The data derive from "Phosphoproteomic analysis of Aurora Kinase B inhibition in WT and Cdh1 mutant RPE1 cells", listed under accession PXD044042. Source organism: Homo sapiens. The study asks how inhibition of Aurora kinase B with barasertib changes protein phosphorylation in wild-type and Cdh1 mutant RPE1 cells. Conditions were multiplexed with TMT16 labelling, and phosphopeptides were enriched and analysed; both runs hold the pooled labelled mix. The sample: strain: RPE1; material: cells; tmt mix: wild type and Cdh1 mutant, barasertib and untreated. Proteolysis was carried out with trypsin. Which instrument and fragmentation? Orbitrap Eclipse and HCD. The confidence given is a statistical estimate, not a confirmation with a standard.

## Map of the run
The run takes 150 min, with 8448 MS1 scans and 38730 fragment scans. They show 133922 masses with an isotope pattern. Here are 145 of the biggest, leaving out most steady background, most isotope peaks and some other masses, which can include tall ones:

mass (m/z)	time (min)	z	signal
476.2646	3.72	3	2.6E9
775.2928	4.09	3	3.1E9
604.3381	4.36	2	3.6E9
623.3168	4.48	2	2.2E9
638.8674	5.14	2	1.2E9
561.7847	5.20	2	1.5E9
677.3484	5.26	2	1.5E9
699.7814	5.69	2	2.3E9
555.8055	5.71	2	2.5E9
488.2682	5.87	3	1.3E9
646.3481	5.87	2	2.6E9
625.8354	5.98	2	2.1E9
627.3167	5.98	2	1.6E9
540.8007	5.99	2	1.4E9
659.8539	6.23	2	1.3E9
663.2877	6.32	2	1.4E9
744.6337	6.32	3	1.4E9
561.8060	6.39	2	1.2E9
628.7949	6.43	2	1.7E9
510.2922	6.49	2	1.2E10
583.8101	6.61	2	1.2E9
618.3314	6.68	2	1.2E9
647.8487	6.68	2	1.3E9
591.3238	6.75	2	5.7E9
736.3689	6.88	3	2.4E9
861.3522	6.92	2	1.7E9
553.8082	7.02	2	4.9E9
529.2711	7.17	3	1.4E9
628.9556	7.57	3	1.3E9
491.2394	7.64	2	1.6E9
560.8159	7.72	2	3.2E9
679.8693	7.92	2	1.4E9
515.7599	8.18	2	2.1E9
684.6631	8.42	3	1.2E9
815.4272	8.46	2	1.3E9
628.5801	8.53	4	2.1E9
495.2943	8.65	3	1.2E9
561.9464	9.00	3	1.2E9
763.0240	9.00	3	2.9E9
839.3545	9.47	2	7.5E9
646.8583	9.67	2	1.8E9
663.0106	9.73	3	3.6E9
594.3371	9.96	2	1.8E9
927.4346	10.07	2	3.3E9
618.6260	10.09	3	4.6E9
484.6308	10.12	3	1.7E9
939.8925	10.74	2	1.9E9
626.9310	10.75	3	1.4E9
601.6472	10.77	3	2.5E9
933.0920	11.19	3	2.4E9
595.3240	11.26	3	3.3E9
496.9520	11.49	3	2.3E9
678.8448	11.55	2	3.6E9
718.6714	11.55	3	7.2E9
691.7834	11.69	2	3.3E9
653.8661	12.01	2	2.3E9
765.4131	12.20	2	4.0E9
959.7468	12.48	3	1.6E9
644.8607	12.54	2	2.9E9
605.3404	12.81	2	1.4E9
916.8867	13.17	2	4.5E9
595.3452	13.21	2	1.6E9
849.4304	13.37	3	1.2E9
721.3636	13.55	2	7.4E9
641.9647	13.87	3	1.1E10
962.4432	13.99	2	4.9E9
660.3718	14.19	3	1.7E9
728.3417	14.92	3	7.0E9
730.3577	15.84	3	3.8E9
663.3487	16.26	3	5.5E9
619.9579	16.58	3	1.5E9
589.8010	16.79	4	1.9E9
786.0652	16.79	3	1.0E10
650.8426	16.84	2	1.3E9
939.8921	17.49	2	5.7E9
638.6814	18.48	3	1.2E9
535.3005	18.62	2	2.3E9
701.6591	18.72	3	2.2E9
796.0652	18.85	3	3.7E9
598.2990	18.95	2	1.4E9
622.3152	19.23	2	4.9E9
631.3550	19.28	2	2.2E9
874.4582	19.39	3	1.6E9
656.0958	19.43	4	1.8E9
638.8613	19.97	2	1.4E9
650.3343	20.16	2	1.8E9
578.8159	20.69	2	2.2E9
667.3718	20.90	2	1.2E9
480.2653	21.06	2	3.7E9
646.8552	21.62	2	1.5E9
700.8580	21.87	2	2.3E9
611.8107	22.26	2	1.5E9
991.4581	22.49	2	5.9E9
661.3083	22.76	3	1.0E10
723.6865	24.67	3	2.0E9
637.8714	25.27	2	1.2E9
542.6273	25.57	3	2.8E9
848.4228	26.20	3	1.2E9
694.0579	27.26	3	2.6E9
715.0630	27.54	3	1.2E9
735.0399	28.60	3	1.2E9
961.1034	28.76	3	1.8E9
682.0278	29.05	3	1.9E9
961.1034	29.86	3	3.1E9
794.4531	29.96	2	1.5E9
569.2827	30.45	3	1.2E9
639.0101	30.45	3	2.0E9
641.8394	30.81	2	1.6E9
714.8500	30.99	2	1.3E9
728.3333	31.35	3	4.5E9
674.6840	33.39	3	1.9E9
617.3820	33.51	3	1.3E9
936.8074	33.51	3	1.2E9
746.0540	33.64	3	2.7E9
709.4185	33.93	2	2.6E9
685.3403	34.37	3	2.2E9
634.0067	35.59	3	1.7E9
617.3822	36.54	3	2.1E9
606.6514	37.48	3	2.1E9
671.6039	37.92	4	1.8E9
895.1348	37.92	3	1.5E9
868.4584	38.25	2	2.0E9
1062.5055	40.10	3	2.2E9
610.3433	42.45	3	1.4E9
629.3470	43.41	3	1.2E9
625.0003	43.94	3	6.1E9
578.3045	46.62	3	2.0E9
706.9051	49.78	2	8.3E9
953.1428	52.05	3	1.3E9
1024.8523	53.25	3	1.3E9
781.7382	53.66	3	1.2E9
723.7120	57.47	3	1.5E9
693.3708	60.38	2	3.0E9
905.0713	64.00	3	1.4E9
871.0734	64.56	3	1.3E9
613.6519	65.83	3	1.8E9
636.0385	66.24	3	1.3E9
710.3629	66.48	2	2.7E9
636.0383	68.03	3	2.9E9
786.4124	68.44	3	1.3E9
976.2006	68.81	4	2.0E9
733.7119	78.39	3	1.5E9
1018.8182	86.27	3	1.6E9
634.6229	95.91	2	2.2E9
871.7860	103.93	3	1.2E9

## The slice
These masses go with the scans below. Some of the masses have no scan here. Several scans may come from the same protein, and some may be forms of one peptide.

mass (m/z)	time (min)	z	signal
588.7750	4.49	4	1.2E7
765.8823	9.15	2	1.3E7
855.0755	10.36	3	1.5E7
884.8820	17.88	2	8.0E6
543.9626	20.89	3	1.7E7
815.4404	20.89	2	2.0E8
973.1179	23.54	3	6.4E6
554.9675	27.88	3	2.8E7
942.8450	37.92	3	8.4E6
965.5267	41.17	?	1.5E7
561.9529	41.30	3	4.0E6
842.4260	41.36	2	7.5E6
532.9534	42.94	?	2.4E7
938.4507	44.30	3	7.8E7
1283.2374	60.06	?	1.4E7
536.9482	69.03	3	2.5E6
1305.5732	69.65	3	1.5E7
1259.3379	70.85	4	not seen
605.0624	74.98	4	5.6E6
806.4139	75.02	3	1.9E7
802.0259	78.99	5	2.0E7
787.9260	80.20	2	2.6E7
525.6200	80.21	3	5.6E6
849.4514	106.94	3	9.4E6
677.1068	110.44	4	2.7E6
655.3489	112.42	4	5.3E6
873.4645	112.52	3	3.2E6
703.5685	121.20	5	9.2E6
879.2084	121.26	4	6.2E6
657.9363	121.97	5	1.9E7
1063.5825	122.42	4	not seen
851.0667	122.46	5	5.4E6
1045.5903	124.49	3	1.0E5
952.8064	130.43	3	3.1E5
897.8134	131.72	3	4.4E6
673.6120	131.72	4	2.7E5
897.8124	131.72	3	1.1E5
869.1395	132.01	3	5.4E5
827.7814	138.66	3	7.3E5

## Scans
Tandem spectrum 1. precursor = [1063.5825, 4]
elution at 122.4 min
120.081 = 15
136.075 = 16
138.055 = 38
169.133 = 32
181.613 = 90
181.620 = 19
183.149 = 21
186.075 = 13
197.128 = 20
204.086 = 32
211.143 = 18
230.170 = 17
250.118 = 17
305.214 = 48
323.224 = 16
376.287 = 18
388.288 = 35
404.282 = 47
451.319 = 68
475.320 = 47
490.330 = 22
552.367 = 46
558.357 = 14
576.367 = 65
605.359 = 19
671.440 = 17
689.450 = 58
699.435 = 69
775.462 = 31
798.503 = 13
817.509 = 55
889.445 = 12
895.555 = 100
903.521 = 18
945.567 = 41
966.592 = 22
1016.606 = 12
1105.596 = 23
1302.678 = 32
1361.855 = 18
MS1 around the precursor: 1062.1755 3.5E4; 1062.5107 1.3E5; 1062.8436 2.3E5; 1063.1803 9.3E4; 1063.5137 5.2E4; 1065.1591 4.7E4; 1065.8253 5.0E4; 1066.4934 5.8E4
Assignments: 895.555: y5, 699.435: y3, 451.319: y1, 576.367: b3, 689.450: b4, 817.509: b5, 305.214: intact tag, 475.320: b2, 404.282: b1, 552.367: y2, 945.567: b6, 1302.678: b9-H3PO4, 169.133: internal-PV-CO, 1105.596: b7, 490.330: internal-GK(tmtpro), 966.592: y6, 183.149: internal-PI-CO, 197.128: internal-PV, 605.359: internal-DGK(tmtpro), 211.143: internal-PI, 376.287: a1, 671.440: b4-H2O, 136.075: immonium Y, 120.081: immonium F, 558.357: b3-H2O, 798.503: y4
ID: (tmtpro)-VATIQQC(cam)QS(ph)PTNYLQGLDGK(tmtpro)PIIAAPVFTK(tmtpro)
Probability correct: 85%

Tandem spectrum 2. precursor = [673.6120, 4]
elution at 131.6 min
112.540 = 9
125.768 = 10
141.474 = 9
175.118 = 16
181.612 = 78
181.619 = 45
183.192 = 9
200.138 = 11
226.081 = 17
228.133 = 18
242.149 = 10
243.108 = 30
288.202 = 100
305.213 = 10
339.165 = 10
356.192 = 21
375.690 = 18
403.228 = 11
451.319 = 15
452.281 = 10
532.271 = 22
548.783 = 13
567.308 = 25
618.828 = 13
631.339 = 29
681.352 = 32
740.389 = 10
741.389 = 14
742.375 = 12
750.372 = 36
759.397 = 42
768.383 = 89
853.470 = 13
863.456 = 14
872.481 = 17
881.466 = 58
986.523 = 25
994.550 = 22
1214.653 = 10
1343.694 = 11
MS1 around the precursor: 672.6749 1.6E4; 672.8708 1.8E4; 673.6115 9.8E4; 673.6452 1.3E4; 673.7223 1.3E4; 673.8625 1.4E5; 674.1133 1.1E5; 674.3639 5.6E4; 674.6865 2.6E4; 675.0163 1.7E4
Assignments: 288.202: y2, 768.383: b4, 881.466: b5, 759.397: y6, 750.372: b4-H2O, 681.352: b3, 243.108: internal-NQ, 631.339: y5, 986.523: y8, 567.308: b2, 532.271: y4, 994.550: b6, 356.192: internal-INQ, 228.133: internal-IN, 872.481: y7, 175.118: y1, 741.389: y6-H2O, 863.456: b5-H2O, 853.470: a5, 742.375: y6-NH3, 403.228: y3, 200.138: internal-IN-CO, 452.281: b1, 305.213: intact tag, 242.149: internal-QI, 740.389: a4
ID: (tmtpro)-FDNSLINQIENLNIQVEDIR
Probability correct: 99%

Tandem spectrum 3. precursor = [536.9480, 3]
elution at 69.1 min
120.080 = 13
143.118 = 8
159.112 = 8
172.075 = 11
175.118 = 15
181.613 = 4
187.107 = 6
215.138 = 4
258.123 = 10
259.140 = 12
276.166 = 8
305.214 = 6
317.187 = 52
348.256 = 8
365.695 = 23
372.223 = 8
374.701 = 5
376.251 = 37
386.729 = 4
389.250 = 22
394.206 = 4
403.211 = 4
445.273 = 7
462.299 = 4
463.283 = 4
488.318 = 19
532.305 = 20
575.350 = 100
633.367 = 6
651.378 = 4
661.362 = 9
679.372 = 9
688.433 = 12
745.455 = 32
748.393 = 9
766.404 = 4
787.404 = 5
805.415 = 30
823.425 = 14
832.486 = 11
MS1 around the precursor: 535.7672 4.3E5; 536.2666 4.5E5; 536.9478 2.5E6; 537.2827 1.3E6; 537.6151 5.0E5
Assignments: 575.350: y5, 376.251: b1, 745.455: y7, 389.250: y3, 532.305: b3-H3PO4, 488.318: y4, 175.118: y1, 823.425: b6-H3PO4, 120.080: immonium F, 688.433: y6, 259.140: y2-NH3, 832.486: y8, 679.372: b4-H3PO4, 159.112: internal-SV-CO, 372.223: y3-NH3, 348.256: a1, 276.166: y2, 445.273: b2-H2O, 305.214: intact tag, 187.107: internal-SV, 463.283: b2, 766.404: b5-H3PO4, 215.138: internal-LT
ID: (tmtpro)-ASS(ph)FSGISVLTR
Probability correct: 95%

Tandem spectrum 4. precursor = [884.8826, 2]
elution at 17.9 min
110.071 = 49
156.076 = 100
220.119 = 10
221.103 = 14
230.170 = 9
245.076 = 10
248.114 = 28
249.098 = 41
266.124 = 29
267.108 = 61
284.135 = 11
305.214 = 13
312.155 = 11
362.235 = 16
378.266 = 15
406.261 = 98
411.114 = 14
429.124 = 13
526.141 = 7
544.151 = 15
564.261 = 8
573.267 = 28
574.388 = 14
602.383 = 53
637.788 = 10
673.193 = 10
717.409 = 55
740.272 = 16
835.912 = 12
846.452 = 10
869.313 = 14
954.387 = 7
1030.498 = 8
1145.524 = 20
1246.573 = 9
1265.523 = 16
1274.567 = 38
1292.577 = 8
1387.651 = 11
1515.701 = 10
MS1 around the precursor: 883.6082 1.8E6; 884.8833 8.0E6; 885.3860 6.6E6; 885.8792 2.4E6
Assignments: 156.076: y1, 406.261: b1, 267.108: y2-NH3, 717.409: b4, 602.383: b3, 110.071: immonium H, 1274.567: b9-H3PO4, 266.124: y2-H2O, 1145.524: b8-H3PO4, 1265.523: y11-H3PO4, 378.266: a1, 574.388: a3, 305.214: intact tag, 312.155: internal-PVD, 284.135: y2, 1387.651: b10-H3PO4, 1515.701: b11-H3PO4, 846.452: b5, 245.076: internal-DE, 1030.498: b7-H3PO4, 954.387: y8-H3PO4
ID: (tmtpro)-TPVDES(ph)DDEIQH
Probability correct: 99%

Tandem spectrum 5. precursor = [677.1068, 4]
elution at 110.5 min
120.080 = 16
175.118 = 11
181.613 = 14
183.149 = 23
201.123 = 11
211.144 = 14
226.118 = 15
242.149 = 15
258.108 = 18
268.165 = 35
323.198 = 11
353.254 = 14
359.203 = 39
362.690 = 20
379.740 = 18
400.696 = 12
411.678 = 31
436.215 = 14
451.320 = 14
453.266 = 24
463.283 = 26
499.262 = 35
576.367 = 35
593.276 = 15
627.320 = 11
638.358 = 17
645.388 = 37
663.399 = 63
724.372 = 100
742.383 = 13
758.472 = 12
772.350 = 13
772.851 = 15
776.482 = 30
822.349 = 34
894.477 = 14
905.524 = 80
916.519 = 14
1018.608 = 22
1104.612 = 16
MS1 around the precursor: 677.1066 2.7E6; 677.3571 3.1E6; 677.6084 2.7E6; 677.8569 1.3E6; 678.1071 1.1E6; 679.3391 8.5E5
Assignments: 724.372: y7-H3PO4, 905.524: b6, 663.399: b4, 359.203: y3, 645.388: b4-H2O, 576.367: b3, 499.262: y5-H3PO4, 268.165: internal-PLG, 822.349: y7, 411.678: y7 2+, 776.482: b5, 463.283: b2, 183.149: internal-PL-CO, 1018.608: b7, 362.690: y7-H3PO4 2+, 258.108: internal-QE, 1104.612: y11-H3PO4, 242.149: internal-LQ, 226.118: internal-PQ, 894.477: y9-H3PO4, 211.144: internal-PL, 758.472: b5-H2O, 627.320: y6-H3PO4, 201.123: internal-LS, 175.118: y1
ID: (tmtpro)-SALSLELQEVEPLGLPQAS(ph)PSR
Probability correct: 99%

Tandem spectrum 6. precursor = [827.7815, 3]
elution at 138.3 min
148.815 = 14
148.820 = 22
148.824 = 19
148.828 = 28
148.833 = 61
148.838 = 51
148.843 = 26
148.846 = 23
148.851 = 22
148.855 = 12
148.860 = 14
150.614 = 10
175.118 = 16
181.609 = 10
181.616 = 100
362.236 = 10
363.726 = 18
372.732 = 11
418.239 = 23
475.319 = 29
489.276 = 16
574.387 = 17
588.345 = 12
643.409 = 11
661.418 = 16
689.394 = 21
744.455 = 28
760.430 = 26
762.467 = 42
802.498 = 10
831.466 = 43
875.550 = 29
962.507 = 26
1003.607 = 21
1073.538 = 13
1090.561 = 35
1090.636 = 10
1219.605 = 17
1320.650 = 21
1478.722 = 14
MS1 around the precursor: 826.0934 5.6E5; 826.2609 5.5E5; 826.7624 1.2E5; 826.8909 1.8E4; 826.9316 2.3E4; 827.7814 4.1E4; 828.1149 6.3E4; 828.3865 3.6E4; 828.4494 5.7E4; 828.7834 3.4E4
Assignments: 831.466: y9, 762.467: b5, 1090.561: y11, 875.550: b6, 475.319: b2, 744.455: b5-H2O, 760.430: y8, 962.507: y10, 418.239: y4, 689.394: y7, 1320.650: y13, 1003.607: b7, 574.387: b3, 1219.605: y12, 175.118: y1, 661.418: b4, 489.276: y5, 1478.722: y15, 1073.538: y11-NH3, 588.345: y6, 643.409: b4-H2O, 1090.636: b8, 362.236: b1
ID: (tmtpro)-GLVSTLQSATEQMAATVAGSVR
Probability correct: 99%

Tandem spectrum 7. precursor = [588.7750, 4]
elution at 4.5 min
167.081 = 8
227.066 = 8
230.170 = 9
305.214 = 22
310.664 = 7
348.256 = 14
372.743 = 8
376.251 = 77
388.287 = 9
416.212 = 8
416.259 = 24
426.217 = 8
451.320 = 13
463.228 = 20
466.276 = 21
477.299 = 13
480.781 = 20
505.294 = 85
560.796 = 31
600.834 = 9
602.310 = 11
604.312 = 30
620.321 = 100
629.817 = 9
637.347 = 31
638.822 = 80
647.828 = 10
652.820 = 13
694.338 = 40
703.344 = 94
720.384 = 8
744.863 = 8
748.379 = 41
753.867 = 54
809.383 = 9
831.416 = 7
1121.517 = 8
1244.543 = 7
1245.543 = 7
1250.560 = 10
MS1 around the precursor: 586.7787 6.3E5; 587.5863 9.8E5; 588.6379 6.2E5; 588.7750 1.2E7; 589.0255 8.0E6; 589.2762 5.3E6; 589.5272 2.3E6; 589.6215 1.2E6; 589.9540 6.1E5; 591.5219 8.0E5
Assignments: 620.321: b3, 703.344: y9-H3PO4 2+, 505.294: b2, 638.822: y8-H3PO4 2+, 376.251: b1, 753.867: y10-H3PO4 2+, 748.379: b4, 560.796: y6 2+, 604.312: y7 2+, 416.259: y4 2+, 305.214: intact tag, 480.781: y5 2+, 348.256: a1, 451.320: y1, 477.299: a2, 602.310: b3-H2O, 372.743: y3 2+, 720.384: a4, 831.416: b5-H2O
ID: (tmtpro)-AEDQTES(ph)SC(cam)ESHRK(tmtpro)
Probability correct: 75%
Could also be: (tmtpro)-AEDQT(ph)ESSC(cam)ESHRK(tmtpro) 15%; (tmtpro)-AEDQTESS(ph)C(cam)ESHRK(tmtpro) 5%
Same sequence; the site is what is uncertain.

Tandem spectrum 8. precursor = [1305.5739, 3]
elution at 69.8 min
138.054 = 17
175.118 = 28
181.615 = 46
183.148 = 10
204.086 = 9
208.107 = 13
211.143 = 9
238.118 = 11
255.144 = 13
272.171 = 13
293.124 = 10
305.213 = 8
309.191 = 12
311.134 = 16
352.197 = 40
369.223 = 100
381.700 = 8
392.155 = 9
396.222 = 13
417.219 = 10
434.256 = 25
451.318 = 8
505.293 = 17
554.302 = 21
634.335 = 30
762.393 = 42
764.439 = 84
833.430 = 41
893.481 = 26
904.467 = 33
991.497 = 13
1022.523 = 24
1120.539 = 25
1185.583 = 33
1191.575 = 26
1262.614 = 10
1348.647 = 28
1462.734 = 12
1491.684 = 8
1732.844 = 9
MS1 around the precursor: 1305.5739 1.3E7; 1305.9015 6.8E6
Assignments: 369.223: y3, 764.439: y7, 762.393: b4, 833.430: b5, 352.197: y3-NH3, 1185.583: y10, 904.467: b6, 634.335: b3, 175.118: y1, 1348.647: y11, 1191.575: b9, 893.481: y8, 1120.539: b8, 434.256: b1, 1022.523: y9, 554.302: y5, 505.293: b2, 255.144: y2-NH3, 991.497: b7, 272.171: y2, 396.222: internal-PLGQ, 183.148: internal-PL-CO, 1262.614: b10, 1732.844: y15, 211.143: internal-PL, 305.213: intact tag, 1491.684: b13
ID: (tmtpro)-EAEQAASEAAGGDTT(ph)PGSS(ph)PSSLYYEEPLGQPPR isolated at M+1
Probability correct: 45%
Could also be: (tmtpro)-EAEQAASEAAGGDTTPGS(ph)S(ph)PSSLYYEEPLGQPPR isolated at M+1 15%; (tmtpro)-EAEQAASEAAGGDT(ph)TPGSS(ph)PSSLYYEEPLGQPPR isolated at M+1 10%; (tmtpro)-EAEQAASEAAGGDTT(ph)PGS(ph)SPSSLYYEEPLGQPPR isolated at M+1 10%
Same sequence; the site is what is uncertain.

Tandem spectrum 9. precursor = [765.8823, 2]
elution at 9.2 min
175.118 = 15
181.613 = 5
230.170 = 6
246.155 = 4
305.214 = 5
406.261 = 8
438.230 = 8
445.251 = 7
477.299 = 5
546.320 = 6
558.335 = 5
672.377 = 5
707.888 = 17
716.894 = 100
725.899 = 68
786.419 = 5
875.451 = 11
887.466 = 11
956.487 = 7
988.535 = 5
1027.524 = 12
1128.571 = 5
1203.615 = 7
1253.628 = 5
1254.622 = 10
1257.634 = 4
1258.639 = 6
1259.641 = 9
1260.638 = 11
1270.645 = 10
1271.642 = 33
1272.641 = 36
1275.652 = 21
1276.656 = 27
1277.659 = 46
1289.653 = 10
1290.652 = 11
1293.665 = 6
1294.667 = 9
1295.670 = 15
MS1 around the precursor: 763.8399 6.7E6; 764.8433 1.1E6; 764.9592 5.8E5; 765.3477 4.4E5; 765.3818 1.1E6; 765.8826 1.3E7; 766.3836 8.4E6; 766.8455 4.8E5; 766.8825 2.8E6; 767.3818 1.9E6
Assignments: 716.894: precursor-H3PO4 2+, 175.118: y1, 1027.524: y10-H3PO4, 887.466: y8, 875.451: b6-H3PO4, 406.261: b1, 445.251: y4, 956.487: y9-H3PO4, 546.320: b3-H3PO4, 558.335: y5, 786.419: y7, 988.535: b7-H3PO4, 672.377: y6, 305.214: intact tag, 477.299: b2, 246.155: y2
ID: (tmtpro)-TAS(ph)TNNIAQAR
Probability correct: 98%

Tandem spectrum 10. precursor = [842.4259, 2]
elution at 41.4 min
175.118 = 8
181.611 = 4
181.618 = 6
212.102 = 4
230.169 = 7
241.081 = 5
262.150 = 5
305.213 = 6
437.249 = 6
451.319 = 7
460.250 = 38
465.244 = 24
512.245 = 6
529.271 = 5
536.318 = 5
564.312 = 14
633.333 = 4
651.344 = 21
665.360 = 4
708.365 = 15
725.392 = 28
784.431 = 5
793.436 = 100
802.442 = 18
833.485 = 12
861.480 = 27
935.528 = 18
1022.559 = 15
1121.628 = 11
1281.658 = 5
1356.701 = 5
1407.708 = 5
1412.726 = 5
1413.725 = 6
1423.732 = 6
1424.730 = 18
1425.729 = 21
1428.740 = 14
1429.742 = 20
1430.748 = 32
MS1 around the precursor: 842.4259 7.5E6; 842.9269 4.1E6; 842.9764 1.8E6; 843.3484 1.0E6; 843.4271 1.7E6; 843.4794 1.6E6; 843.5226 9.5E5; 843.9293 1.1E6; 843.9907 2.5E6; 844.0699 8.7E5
Assignments: 793.436: precursor-H3PO4 2+, 460.250: y4, 725.392: y7-H3PO4, 861.480: b5, 465.244: b1, 651.344: b3, 935.528: y9-H3PO4, 1022.559: y10-H3PO4, 564.312: b2, 833.485: a5, 1121.628: y11-H3PO4, 175.118: y1, 437.249: a1, 305.213: intact tag, 529.271: y5-H3PO4, 262.150: y2, 536.318: a2, 633.333: b3-H2O
ID: (tmtpro)-C(cam)VSPIPVS(ph)PTSR
Probability correct: 99%

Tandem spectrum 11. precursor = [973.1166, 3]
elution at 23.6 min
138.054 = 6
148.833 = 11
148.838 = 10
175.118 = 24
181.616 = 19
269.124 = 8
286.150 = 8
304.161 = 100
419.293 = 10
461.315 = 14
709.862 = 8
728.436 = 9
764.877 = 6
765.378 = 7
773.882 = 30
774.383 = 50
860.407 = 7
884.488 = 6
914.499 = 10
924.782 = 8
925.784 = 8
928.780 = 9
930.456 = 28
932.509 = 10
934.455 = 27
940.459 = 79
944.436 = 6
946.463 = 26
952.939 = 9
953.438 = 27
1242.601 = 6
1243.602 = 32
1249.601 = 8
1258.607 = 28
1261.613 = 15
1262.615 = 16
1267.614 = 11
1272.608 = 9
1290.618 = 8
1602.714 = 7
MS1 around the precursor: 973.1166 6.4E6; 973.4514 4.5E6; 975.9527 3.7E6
Assignments: 304.161: y2, 774.383: y14 2+ isotope, 1243.602: y12-H2O, 773.882: y14 2+, 953.438: y18 2+ isotope, 175.118: y1, 1262.615: y12 isotope, 1261.613: y12, 461.315: b1, 914.499: b6-H3PO4, 1272.608: b10-H3PO4, 728.436: b4-H3PO4, 952.939: y18 2+, 286.150: y2-H2O, 765.378: y14-H2O 2+ isotope, 764.877: y14-H2O 2+
ID: (tmtpro)-RPS(ph)TADGEGDERPFTQAGLGADER isolated at M+1
Probability correct: 50%
Could also be: (tmtpro)-RPST(ph)ADGEGDERPFTQAGLGADER isolated at M+1 35%
Same sequence; the site is what is uncertain.

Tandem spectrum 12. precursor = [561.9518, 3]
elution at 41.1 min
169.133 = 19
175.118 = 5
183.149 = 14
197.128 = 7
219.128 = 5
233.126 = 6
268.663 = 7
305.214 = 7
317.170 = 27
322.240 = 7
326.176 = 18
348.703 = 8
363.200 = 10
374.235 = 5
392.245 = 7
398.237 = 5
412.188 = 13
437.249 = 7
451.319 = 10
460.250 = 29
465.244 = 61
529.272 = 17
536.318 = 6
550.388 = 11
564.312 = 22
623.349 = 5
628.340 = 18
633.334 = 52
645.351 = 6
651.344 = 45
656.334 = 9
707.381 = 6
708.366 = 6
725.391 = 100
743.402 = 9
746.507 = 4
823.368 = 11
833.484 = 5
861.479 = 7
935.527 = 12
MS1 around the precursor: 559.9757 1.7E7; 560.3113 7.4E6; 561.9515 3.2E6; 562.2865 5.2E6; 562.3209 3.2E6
The same neutral mass as scan 10, in a different charge state and at about the same time. The peaks in common include that scan's b1, b2, b3, b5, y1 and y4.
Assignments: 725.391: y7-H3PO4, 465.244: b1, 633.334: b3-H2O, 651.344: b3, 460.250: y4, 564.312: b2, 169.133: internal-PV-CO, 628.340: y6-H3PO4, 529.272: y5-H3PO4, 412.188: y7 2+, 935.527: y9-H3PO4, 823.368: y7, 363.200: y3, 197.128: internal-PV, 861.479: b5, 305.214: intact tag, 437.249: a1, 536.318: a2, 623.349: a3, 175.118: y1, 833.484: a5
ID: (tmtpro)-C(cam)VSPIPVS(ph)PTSR
Probability correct: 98%

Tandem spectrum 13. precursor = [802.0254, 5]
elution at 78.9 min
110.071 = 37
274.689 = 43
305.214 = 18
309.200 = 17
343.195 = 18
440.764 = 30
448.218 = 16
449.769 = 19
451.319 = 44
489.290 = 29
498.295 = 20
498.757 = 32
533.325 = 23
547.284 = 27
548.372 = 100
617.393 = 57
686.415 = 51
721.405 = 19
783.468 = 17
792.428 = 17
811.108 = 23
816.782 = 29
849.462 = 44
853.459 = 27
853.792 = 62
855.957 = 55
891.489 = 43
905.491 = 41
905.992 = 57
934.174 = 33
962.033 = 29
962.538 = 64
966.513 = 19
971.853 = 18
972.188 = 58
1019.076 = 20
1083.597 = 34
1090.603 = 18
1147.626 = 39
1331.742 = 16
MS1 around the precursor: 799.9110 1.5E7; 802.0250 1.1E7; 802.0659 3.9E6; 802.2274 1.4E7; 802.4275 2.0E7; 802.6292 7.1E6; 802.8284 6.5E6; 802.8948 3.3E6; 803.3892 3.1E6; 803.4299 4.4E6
Assignments: 548.372: y2, 962.538: b6, 853.792: b19 3+ isotope, 972.188: b22 3+ isotope, 905.992: b13 2+ isotope, 617.393: y3-H3PO4, 855.957: b12 2+, 451.319: y1, 849.462: b5, 274.689: y2 2+, 905.491: b13 2+, 110.071: immonium H, 498.757: y6 2+, 962.033: b14 2+, 853.459: b19 3+, 547.284: y7 2+, 533.325: b2, 498.295: y7-H3PO4 2+, 721.405: b4, 449.769: y6-H3PO4 2+, 343.195: internal-TQL, 971.853: b22 3+, 305.214: intact tag, 1090.603: b7, 309.200: y3-H3PO4 2+, 1331.742: b9
ID: (tmtpro)-LDSTQLQQLHNQVLLEQHQLQNPPPSS(ph)PK(tmtpro)
Probability correct: 99%

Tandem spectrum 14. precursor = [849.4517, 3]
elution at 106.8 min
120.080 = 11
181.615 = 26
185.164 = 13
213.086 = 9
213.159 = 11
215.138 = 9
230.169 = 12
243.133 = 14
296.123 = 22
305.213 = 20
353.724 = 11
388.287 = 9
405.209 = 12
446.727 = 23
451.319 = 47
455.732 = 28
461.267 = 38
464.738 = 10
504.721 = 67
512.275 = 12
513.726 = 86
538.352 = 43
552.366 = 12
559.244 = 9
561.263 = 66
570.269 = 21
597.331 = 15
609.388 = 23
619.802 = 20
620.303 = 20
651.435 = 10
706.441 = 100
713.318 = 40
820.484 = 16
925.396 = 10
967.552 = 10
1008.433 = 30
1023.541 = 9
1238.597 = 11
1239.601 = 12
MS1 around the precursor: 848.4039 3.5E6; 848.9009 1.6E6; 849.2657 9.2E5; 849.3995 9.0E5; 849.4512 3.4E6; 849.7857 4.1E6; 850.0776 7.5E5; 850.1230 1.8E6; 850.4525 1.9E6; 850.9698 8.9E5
Assignments: 706.441: y4, 451.319: y1, 538.352: y2, 713.318: b4, 461.267: b2-H3PO4, 1008.433: b7-H2O, 609.388: y3, 305.213: intact tag, 820.484: y5, 243.133: internal-LE, 185.164: internal-LV-CO, 1239.601: b9 isotope, 1238.597: b9, 353.724: y4 2+, 120.080: immonium F, 213.159: internal-LV, 967.552: y6, 925.396: b6, 215.138: internal-TL, 213.086: internal-PD, 559.244: b2
ID: (tmtpro)-SS(ph)PGPDTLVVLEFNPASK(tmtpro)
Probability correct: 90%
Could also be: (tmtpro)-S(ph)SPGPDTLVVLEFNPASK(tmtpro) 10%
Same sequence; the site is what is uncertain.

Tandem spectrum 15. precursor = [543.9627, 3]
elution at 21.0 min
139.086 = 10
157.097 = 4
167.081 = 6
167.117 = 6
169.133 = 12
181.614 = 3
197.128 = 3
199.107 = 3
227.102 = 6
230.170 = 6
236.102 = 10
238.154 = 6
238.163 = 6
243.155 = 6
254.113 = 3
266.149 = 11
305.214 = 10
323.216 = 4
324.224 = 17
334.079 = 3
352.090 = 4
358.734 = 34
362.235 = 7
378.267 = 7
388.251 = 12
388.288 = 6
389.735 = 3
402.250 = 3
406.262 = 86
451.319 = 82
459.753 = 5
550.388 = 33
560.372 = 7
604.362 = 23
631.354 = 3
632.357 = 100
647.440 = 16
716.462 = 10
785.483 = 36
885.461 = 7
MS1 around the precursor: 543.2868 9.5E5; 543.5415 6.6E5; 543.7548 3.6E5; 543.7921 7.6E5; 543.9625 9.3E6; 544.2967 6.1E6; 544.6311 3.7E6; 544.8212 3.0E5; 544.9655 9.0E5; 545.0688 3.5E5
Assignments: 632.357: b3, 406.262: b1, 451.319: y1, 358.734: y4-H3PO4 2+, 550.388: y2, 604.362: a3, 324.224: y3 2+, 647.440: y3, 169.133: internal-PV-CO, 305.214: intact tag, 716.462: y4-H3PO4, 378.267: a1, 885.461: b6-H3PO4, 227.102: internal-PE, 352.090: internal-PSS(ph), 199.107: internal-PE-CO, 402.250: y5-H3PO4 2+, 334.079: internal-PSS(ph)-H2O, 197.128: internal-PV
ID: (tmtpro)-TPEPSS(ph)PVK(tmtpro)
Probability correct: 98%

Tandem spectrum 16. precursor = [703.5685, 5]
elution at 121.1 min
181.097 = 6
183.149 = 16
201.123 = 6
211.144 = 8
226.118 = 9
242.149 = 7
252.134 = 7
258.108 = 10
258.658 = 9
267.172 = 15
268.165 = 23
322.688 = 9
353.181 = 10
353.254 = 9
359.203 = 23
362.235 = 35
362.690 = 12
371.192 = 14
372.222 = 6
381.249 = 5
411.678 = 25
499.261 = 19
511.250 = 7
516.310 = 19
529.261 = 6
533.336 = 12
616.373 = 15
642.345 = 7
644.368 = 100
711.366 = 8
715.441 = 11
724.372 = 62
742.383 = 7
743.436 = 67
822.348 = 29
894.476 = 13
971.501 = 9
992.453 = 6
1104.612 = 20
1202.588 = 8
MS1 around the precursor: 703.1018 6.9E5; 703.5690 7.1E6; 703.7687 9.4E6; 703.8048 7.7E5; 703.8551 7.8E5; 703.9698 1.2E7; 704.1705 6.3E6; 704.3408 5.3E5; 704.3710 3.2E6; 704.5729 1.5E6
Relative to scan 5, the neutral mass is about 808.41 Da heavier. Shared peaks include that scan's y3, y7 and y7 2+.
Assignments: 644.368: b4, 743.436: b5, 724.372: y7-H3PO4, 362.235: b1, 822.348: y7, 411.678: y7 2+, 359.203: y3, 268.165: internal-PLG, 1104.612: y11-H3PO4, 516.310: b3, 499.261: y5-H3PO4, 183.149: internal-PL-CO, 616.373: a4, 371.192: internal-ELQ, 894.476: y9-H3PO4, 362.690: y7-H3PO4 2+, 715.441: a5, 353.181: internal-ELQ-H2O, 258.108: internal-QE, 226.118: internal-PQ, 1202.588: y11, 211.144: internal-PL, 242.149: internal-LQ, 992.453: y9, 201.123: internal-LS, 529.261: internal-PTATSA, 381.249: internal-PLGL
ID: (tmtpro)-GPGQVPTATSALSLELQEVEPLGLPQAS(ph)PSR
Probability correct: 90%

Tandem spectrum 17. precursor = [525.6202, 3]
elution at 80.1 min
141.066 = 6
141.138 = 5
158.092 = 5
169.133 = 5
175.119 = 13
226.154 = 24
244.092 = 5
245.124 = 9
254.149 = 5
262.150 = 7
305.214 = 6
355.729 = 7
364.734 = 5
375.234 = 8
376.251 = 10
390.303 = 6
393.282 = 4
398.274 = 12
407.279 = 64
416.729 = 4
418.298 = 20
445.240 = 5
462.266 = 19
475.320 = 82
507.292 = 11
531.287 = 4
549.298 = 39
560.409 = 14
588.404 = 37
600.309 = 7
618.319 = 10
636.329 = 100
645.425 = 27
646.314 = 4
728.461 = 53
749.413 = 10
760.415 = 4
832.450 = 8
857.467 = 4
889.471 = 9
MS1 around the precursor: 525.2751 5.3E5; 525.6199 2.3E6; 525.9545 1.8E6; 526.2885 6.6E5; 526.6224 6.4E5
Assignments: 636.329: y6, 475.320: b2, 728.461: b5-H3PO4, 549.298: y5, 588.404: b3, 645.425: b4, 418.298: b1, 462.266: y4, 560.409: a3, 175.119: y1, 749.413: y7, 618.319: y6-H2O, 245.124: y2-NH3, 889.471: y9-H3PO4, 375.234: y3, 832.450: y8-H3PO4, 262.150: y2, 390.303: a1, 305.214: intact tag, 158.092: y1-NH3, 445.240: y4-NH3, 531.287: y5-H2O, 416.729: y8-H3PO4 2+
ID: (tmtpro)-LGLGT(ph)LSSSLSR
Probability correct: 99%

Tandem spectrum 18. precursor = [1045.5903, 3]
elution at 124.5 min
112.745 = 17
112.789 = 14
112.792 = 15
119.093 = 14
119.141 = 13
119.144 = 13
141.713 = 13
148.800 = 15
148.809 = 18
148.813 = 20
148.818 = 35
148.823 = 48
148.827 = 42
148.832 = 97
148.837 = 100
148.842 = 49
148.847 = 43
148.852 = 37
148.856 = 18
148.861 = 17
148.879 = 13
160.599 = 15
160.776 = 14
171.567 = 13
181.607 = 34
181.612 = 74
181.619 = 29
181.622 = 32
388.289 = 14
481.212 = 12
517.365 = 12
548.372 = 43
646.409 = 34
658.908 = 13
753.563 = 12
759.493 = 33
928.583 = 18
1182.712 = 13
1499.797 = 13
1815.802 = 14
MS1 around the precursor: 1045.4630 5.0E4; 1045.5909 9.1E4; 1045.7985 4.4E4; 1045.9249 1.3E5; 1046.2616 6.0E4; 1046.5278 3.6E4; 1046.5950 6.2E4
Assignments: 548.372: y2, 646.409: b3, 759.493: b4, 517.365: b2
ID: (tmtpro)-IVELPAPADFLSLSS(ph)ETK(tmtpro)PK(tmtpro)
Probability correct: 20%
Could also be: (tmtpro)-IVELPAPADFLS(ph)LSSETK(tmtpro)PK(tmtpro) 15%; (tmtpro)-IVELPAPADFLSLS(ph)SETK(tmtpro)PK(tmtpro) 15%; (tmtpro)-IVELPAPADFLSLSSET(ph)K(tmtpro)PK(tmtpro) 10%
Same sequence; the site is what is uncertain.

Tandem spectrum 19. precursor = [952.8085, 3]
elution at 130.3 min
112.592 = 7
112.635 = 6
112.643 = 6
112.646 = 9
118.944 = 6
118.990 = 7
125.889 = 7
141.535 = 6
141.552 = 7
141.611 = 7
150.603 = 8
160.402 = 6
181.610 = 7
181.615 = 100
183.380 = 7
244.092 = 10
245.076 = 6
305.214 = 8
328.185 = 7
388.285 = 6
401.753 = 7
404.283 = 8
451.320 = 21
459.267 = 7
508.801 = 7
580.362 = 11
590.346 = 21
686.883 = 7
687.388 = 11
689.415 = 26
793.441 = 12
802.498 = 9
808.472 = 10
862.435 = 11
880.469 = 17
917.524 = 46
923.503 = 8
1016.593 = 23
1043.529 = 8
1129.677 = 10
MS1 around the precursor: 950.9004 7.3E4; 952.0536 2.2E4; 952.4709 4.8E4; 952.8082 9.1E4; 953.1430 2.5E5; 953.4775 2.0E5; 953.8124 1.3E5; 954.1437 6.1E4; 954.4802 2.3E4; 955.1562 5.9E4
Assignments: 917.524: b6, 689.415: b4, 1016.593: b7, 451.320: y1, 590.346: b3, 880.469: y6-H3PO4, 793.441: y5-H3PO4, 580.362: y2, 1129.677: b8, 244.092: internal-NE, 802.498: b5, 404.283: b1, 305.214: intact tag, 1043.529: y7-H3PO4, 328.185: internal-DVL, 245.076: internal-DE
ID: (tmtpro)-VADVLDVLNEVDEYSGS(ph)SEK(tmtpro)
Probability correct: 50%
Could also be: (tmtpro)-VADVLDVLNEVDEYSGSS(ph)EK(tmtpro) 40%; (tmtpro)-VADVLDVLNEVDEYS(ph)GSSEK(tmtpro) 5%
Same sequence; the site is what is uncertain.

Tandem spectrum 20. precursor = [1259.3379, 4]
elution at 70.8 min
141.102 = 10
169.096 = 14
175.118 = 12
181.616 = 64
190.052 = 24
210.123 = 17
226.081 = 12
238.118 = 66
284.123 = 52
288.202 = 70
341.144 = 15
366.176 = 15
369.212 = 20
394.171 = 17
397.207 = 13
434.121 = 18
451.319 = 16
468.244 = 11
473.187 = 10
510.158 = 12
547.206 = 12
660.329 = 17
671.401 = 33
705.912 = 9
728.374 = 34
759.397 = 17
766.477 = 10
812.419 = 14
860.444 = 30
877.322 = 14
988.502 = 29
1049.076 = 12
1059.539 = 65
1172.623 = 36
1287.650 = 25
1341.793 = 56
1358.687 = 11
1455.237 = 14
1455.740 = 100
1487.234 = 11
Assignments: -
ID: not identified

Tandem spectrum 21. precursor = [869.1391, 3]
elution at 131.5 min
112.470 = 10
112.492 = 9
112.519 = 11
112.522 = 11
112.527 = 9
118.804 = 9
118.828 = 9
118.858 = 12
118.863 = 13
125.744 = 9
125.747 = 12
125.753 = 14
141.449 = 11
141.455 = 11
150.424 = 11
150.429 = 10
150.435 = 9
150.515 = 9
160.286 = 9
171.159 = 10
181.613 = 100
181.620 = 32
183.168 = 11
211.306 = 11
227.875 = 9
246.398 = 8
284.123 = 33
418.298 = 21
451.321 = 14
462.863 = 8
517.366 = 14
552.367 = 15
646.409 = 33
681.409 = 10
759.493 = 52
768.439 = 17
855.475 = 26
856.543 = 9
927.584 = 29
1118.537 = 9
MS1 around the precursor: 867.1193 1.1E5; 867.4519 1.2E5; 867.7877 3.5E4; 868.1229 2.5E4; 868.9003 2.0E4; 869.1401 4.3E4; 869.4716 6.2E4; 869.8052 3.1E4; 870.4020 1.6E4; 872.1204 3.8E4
Assignments: 759.493: b4, 284.123: internal-PAD, 646.409: b3, 927.584: b6, 855.475: y5, 418.298: b1, 768.439: y4, 552.367: y2, 517.366: b2, 451.321: y1, 681.409: y3, 1118.537: y7-NH3, 856.543: b5
ID: (tmtpro)-IVELPAPADFLS(ph)LSSETK(tmtpro)
Probability correct: 98%

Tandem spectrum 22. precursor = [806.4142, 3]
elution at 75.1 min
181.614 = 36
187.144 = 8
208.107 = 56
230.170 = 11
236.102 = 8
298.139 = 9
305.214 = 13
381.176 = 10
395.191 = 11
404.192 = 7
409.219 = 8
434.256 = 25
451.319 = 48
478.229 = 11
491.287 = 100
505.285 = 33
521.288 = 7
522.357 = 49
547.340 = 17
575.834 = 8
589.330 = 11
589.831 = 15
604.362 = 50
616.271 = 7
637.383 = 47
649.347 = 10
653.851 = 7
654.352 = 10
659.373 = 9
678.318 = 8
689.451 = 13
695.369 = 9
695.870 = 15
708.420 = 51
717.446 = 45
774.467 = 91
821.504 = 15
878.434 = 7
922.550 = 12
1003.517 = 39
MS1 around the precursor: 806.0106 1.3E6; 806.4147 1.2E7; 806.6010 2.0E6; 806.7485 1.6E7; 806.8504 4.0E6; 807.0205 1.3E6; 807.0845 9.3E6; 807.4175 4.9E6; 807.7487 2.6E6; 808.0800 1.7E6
Assignments: 774.467: b5, 708.420: y4, 604.362: b3, 522.357: y2, 451.319: y1, 637.383: y3, 717.446: b4, 1003.517: b7-H3PO4, 434.256: b1, 547.340: b2, 821.504: y5, 689.451: a4, 305.214: intact tag, 922.550: y6, 395.191: internal-PPAE, 298.139: internal-PAE
ID: (tmtpro)-ELGLGC(cam)S(ph)PPAETLADAK(tmtpro)
Probability correct: 99%

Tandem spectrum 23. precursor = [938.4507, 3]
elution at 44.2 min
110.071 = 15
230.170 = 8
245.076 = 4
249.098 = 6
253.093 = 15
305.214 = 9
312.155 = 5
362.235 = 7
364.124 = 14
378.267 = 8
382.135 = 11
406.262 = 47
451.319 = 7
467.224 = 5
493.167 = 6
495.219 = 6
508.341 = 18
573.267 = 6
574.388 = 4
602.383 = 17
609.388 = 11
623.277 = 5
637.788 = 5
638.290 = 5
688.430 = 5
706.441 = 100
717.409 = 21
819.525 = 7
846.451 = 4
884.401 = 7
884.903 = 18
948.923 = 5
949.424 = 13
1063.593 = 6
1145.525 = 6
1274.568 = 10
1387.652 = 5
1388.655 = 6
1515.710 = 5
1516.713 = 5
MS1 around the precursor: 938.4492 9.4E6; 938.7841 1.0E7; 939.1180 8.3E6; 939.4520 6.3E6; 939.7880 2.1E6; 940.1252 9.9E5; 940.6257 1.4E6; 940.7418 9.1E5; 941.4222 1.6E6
Compared with scan 4, the neutral mass is about 1044.58 Da heavier. The peaks in common include scan 4's b1, b3, b4 and b5.
Assignments: 706.441: y4, 406.262: b1, 717.409: b4, 508.341: y2, 602.383: b3, 110.071: immonium H, 253.093: internal-HD, 364.124: internal-HDE-H2O, 382.135: internal-HDE, 609.388: y3, 1274.568: b9-H3PO4, 305.214: intact tag, 378.267: a1, 451.319: y1, 884.401: b13-H3PO4 2+, 819.525: y5, 495.219: internal-HDEI, 1063.593: y7, 1145.525: b8-H3PO4, 1388.655: b10-H3PO4 isotope, 1516.713: b11-H3PO4 isotope, 948.923: b14-H3PO4 2+, 688.430: y4-H2O, 312.155: internal-PVD, 1515.710: b11-H3PO4, 1387.652: b10-H3PO4, 245.076: internal-DE, 574.388: a3, 846.451: b5
ID: (tmtpro)-TPVDES(ph)DDEIQHDEIPTGK(tmtpro)
Probability correct: 99%

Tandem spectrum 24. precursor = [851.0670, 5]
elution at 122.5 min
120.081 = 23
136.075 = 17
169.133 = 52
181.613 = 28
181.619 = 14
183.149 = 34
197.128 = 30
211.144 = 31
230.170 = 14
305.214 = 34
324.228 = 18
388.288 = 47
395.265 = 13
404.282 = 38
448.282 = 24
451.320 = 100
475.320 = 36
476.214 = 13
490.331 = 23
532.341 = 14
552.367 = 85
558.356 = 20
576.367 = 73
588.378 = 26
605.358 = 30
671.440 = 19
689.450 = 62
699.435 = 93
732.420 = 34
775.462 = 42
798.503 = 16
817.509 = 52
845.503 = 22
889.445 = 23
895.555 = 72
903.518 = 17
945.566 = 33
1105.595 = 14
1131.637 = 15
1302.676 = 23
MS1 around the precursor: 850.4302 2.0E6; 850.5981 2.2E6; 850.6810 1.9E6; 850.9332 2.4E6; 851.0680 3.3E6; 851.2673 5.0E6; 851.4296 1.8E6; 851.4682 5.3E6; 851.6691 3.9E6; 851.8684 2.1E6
The same neutral mass as scan 1, at another charge and at about the same time. Shared peaks include that scan's b5, b6, b7, y1, y2, y3, y4 and y5.
Assignments: 451.320: y1, 699.435: y3, 552.367: y2, 576.367: b3, 895.555: y5, 689.450: b4, 169.133: internal-PV-CO, 817.509: b5, 404.282: b1, 475.320: b2, 183.149: internal-PI-CO, 305.214: intact tag, 945.566: b6, 211.144: internal-PI, 605.358: internal-DGK(tmtpro), 197.128: internal-PV, 448.282: y5 2+, 120.081: immonium F, 1302.676: b9-H3PO4, 490.331: internal-GK(tmtpro), 558.356: b3-H2O, 671.440: b4-H2O, 324.228: internal-PII, 136.075: immonium Y, 798.503: y4, 1105.595: b7, 395.265: internal-PIIA, 476.214: internal-PTNY
ID: (tmtpro)-VATIQQC(cam)QS(ph)PTNYLQGLDGK(tmtpro)PIIAAPVFTK(tmtpro)
Probability correct: 85%

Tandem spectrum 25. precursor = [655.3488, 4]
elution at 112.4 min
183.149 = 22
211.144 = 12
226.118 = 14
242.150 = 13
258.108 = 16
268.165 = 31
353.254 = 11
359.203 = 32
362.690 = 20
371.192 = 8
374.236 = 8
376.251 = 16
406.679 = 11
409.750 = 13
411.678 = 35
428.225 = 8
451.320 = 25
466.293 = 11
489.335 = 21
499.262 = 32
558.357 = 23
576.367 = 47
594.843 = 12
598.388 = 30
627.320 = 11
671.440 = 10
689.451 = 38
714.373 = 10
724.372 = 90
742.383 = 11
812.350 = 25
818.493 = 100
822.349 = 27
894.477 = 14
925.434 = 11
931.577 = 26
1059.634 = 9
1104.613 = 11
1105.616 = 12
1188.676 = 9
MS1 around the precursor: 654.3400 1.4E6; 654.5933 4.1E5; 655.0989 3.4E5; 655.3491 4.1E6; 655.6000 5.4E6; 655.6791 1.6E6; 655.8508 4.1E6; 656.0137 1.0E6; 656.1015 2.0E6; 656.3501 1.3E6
Relative to scan 5, the neutral mass is about 87.03 Da lighter. Recurring here: that scan's y3, y7 and y7 2+. Shifted by that mass: scan 5's b2 to 376.251 (b1 here), b3 to 489.335 (b2 here), b4 to 576.367 (b3 here), b5 to 689.451 (b4 here), b6 to 818.493 (b5 here).
Assignments: 818.493: b5, 724.372: y7-H3PO4, 576.367: b3, 689.451: b4, 411.678: y7 2+, 499.262: y5-H3PO4, 359.203: y3, 268.165: internal-PLG, 822.349: y7, 931.577: b6, 558.357: b3-H2O, 183.149: internal-PL-CO, 489.335: b2, 362.690: y7-H3PO4 2+, 376.251: b1, 258.108: internal-QE, 894.477: y9-H3PO4, 226.118: internal-PQ, 242.150: internal-LQ, 1105.616: y11-H3PO4 isotope, 211.144: internal-PL, 1104.613: y11-H3PO4, 627.320: y6-H3PO4, 671.440: b4-H2O, 1059.634: b7, 1188.676: b8, 428.225: y4-H3PO4, 371.192: internal-ELQ
ID: (tmtpro)-ALSLELQEVEPLGLPQAS(ph)PSR
Probability correct: 98%

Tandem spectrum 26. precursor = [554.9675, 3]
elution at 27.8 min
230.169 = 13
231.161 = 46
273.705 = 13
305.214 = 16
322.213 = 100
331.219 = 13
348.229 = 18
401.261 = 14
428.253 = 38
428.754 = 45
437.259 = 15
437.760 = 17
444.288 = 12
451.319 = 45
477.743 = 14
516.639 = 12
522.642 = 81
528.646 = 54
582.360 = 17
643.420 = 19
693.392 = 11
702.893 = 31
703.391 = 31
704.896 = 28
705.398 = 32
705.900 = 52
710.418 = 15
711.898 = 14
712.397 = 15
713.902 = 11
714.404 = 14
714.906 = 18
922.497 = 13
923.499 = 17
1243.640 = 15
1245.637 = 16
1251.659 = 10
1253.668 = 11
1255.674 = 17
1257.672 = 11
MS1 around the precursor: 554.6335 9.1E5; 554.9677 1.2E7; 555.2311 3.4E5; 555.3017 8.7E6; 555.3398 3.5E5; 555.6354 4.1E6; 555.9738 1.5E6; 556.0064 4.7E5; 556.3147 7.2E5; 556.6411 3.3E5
Assignments: 322.213: b3-H3PO4 2+, 231.161: b1 2+, 451.319: y1, 428.253: b5-H3PO4 2+, 643.420: b3-H3PO4, 582.360: y2, 305.214: intact tag, 710.418: y3, 922.497: y5, 693.392: y3-NH3
ID: (tmtpro)-RLS(ph)PDQMK(tmtpro)
Probability correct: 99%

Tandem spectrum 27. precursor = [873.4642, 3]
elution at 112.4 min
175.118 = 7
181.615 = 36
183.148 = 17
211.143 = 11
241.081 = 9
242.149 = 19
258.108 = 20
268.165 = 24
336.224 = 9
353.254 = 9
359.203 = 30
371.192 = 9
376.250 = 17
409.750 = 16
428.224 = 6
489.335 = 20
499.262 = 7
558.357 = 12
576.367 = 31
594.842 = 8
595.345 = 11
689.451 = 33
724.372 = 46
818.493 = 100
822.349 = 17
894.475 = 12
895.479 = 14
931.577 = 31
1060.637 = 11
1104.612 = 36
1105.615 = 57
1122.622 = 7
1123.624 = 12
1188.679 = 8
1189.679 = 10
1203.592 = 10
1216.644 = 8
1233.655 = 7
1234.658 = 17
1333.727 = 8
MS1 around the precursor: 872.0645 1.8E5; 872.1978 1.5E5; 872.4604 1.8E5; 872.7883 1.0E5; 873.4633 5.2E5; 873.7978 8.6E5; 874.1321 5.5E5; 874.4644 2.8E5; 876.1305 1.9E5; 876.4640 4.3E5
The same neutral mass as scan 25, in a different charge state and at about the same time. Shared peaks include scan 25's b2, b3, b4, b5, b6, b8, y3 and y7.
Assignments: 818.493: b5, 724.372: y7-H3PO4, 1104.612: y11-H3PO4, 689.451: b4, 931.577: b6, 576.367: b3, 359.203: y3, 268.165: internal-PLG, 489.335: b2, 258.108: internal-QE, 242.149: internal-LQ, 822.349: y7, 376.250: b1, 183.148: internal-PL-CO, 558.357: b3-H2O, 894.475: y9-H3PO4, 211.143: internal-PL, 1189.679: b8 isotope, 371.192: internal-ELQ, 1188.679: b8, 1233.655: y12-H3PO4, 499.262: y5-H3PO4, 175.118: y1, 428.224: y4-H3PO4
ID: (tmtpro)-ALSLELQEVEPLGLPQAS(ph)PSR
Probability correct: 98%

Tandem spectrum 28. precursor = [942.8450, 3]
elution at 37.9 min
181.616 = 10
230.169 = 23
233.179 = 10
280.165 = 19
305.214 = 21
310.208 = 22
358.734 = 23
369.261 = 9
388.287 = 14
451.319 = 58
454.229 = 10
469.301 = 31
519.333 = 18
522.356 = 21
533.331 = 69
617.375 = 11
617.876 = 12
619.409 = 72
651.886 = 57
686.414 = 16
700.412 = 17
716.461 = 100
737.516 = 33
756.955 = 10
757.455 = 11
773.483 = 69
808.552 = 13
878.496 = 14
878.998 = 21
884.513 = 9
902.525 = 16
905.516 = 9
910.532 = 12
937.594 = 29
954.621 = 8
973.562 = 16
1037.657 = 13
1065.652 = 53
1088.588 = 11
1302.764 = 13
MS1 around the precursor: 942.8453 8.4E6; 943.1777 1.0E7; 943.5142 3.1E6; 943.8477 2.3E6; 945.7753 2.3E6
Assignments: 716.461: y4, 619.409: y3, 773.483: y5, 533.331: b4 2+, 451.319: y1, 651.886: b7-H3PO4 2+, 1065.652: b4, 737.516: b1, 469.301: b3 2+, 937.594: b3, 358.734: y4 2+, 310.208: y3 2+, 878.998: b11-H3PO4 2+ isotope, 305.214: intact tag, 522.356: y2, 700.412: b8-H3PO4 2+, 902.525: y6, 973.562: y7, 878.496: b11-H3PO4 2+, 1302.764: b7-H3PO4, 808.552: b2, 1037.657: a4, 617.876: b6 2+ isotope, 757.455: b9-H3PO4 2+ isotope, 617.375: b6 2+, 1088.588: y8, 454.229: internal-PLQD, 756.955: b9-H3PO4 2+, 369.261: b1 2+, 884.513: y6-H2O
ID: (tmtpro)-K(tmtpro)AEQPAS(ph)PLQDAEGPPAK(tmtpro)
Probability correct: 99%

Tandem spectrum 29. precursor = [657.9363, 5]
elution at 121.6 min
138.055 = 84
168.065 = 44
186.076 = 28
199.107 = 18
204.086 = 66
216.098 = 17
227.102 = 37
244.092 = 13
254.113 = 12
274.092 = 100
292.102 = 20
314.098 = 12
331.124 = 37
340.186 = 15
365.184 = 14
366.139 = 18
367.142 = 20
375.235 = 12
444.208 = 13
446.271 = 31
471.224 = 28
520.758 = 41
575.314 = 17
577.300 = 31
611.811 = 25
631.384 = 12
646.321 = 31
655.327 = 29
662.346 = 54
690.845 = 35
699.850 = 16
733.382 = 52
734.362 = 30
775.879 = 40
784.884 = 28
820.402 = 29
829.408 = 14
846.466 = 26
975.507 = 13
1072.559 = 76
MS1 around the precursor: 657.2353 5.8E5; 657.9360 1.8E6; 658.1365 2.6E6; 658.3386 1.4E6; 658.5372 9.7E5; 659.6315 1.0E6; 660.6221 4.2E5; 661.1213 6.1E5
Assignments: 1072.559: y10, 662.346: y6, 733.382: y7, 520.758: b6 2+, 331.124: internal-SQD, 227.102: internal-PE, 690.845: b10-H2O 2+, 446.271: y4, 577.300: b7 2+, 734.362: b11-H2O 2+, 820.402: b13-H2O 2+, 655.327: b9-H2O 2+, 784.884: b12-H2O 2+, 471.224: b5 2+, 846.466: y8, 611.811: b8-H2O 2+, 199.107: internal-PE-CO, 575.314: y5, 216.098: internal-SQ, 699.850: b10 2+, 340.186: internal-IPE, 829.408: b13 2+, 365.184: b3 2+, 444.208: internal-LSQD, 975.507: y9, 244.092: internal-QD, 631.384: b3-H3PO4, 375.235: y3
ID: (tmtpro)-TRS(ph)PDVISSASTALSQDIPEIASEALSR
Probability correct: 80%
Could also be: (tmtpro)-T(ph)RSPDVISSASTALSQDIPEIASEALSR 20%
Same sequence; the site is what is uncertain.

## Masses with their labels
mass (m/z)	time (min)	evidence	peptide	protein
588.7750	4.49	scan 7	(tmtpro)-AEDQTES(ph)SC(cam)ESHRK(tmtpro) (site uncertain)	MMTAG2
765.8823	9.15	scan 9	(tmtpro)-TAS(ph)TNNIAQAR	GNG12
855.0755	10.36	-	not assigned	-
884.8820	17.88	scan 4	(tmtpro)-TPVDES(ph)DDEIQH	MYPN
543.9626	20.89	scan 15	(tmtpro)-TPEPSS(ph)PVK(tmtpro)	MYPN
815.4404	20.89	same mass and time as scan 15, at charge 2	(tmtpro)-TPEPSS(ph)PVK(tmtpro)	MYPN
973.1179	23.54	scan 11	(tmtpro)-RPS(ph)TADGEGDERPFTQAGLGADER isolated at M+1 (site uncertain)	KATNIP
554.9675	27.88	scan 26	(tmtpro)-RLS(ph)PDQMK(tmtpro)	MYPN
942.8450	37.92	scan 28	(tmtpro)-K(tmtpro)AEQPAS(ph)PLQDAEGPPAK(tmtpro)	KATNIP
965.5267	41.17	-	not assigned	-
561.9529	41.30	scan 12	(tmtpro)-C(cam)VSPIPVS(ph)PTSR	MYPN
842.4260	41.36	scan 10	(tmtpro)-C(cam)VSPIPVS(ph)PTSR	MYPN
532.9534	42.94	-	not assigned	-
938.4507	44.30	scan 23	(tmtpro)-TPVDES(ph)DDEIQHDEIPTGK(tmtpro)	MYPN
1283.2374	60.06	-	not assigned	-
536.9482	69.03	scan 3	(tmtpro)-ASS(ph)FSGISVLTR	R3HDM1
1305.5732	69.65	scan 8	(tmtpro)-EAEQAASEAAGGDTT(ph)PGSS(ph)PSSLYYEEPLGQPPR isolated at M+1 (only a guess)	MYPN, if the peptide is right
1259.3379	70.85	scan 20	not assigned	-
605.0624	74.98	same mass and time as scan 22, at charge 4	(tmtpro)-ELGLGC(cam)S(ph)PPAETLADAK(tmtpro)	KATNIP
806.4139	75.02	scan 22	(tmtpro)-ELGLGC(cam)S(ph)PPAETLADAK(tmtpro)	KATNIP
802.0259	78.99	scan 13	(tmtpro)-LDSTQLQQLHNQVLLEQHQLQNPPPSS(ph)PK(tmtpro)	MYPN
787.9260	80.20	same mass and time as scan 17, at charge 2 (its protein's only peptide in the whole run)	(tmtpro)-LGLGT(ph)LSSSLSR	SBF1 (rests on one peptide)
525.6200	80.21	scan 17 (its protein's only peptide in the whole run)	(tmtpro)-LGLGT(ph)LSSSLSR	SBF1 (rests on one peptide)
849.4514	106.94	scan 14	(tmtpro)-SS(ph)PGPDTLVVLEFNPASK(tmtpro) (site uncertain)	KATNIP
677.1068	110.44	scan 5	(tmtpro)-SALSLELQEVEPLGLPQAS(ph)PSR	EDC4
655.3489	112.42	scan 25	(tmtpro)-ALSLELQEVEPLGLPQAS(ph)PSR	EDC4
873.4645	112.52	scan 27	(tmtpro)-ALSLELQEVEPLGLPQAS(ph)PSR	EDC4
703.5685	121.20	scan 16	(tmtpro)-GPGQVPTATSALSLELQEVEPLGLPQAS(ph)PSR	EDC4
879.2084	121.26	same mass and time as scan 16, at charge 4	(tmtpro)-GPGQVPTATSALSLELQEVEPLGLPQAS(ph)PSR	EDC4
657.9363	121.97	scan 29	(tmtpro)-TRS(ph)PDVISSASTALSQDIPEIASEALSR (site uncertain)	EDC4
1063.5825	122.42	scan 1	(tmtpro)-VATIQQC(cam)QS(ph)PTNYLQGLDGK(tmtpro)PIIAAPVFTK(tmtpro)	MYPN
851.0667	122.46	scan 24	(tmtpro)-VATIQQC(cam)QS(ph)PTNYLQGLDGK(tmtpro)PIIAAPVFTK(tmtpro)	MYPN
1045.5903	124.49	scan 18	(tmtpro)-IVELPAPADFLSLSS(ph)ETK(tmtpro)PK(tmtpro) (only a guess)	EDC4, if the peptide is right
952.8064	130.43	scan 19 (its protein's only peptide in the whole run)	(tmtpro)-VADVLDVLNEVDEYSGS(ph)SEK(tmtpro) (site uncertain)	BRCA1 (rests on one peptide)
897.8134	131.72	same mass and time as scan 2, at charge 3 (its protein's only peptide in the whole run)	(tmtpro)-FDNSLINQIENLNIQVEDIR	LOXL2 (rests on one peptide)
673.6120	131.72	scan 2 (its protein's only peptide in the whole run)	(tmtpro)-FDNSLINQIENLNIQVEDIR	LOXL2 (rests on one peptide)
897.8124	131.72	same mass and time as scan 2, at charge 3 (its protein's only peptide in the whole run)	(tmtpro)-FDNSLINQIENLNIQVEDIR	LOXL2 (rests on one peptide)
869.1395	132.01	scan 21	(tmtpro)-IVELPAPADFLS(ph)LSSETK(tmtpro)	EDC4
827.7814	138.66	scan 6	(tmtpro)-GLVSTLQSATEQMAATVAGSVR	EDC4

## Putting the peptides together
- Scans 1, 4, 10, 12, 13, 15, 23, 24 and 26: 7 peptides of Myopalladin (MYPN, Q86TC9). These scans cover residues 99-106, 410-439, 639-647, 658-686, 811-822 and 923-941 of its 1320 residues. Scan 8 may belong here too.
- Scans 5, 6, 16, 21, 25, 27 and 29: 6 peptides of Enhancer of mRNA-decapping protein 4 (EDC4, Q6P2E9). These scans cover residues 572-589, 696-754 and 1176-1197 of its 1401 residues. Scan 18 may belong here too.
- Scans 11, 14, 22 and 28: 4 peptides of Katanin-interacting protein (KATNIP, O60303). These scans cover residues 252-269, 362-379, 654-670 and 1161-1184 of its 1618 residues.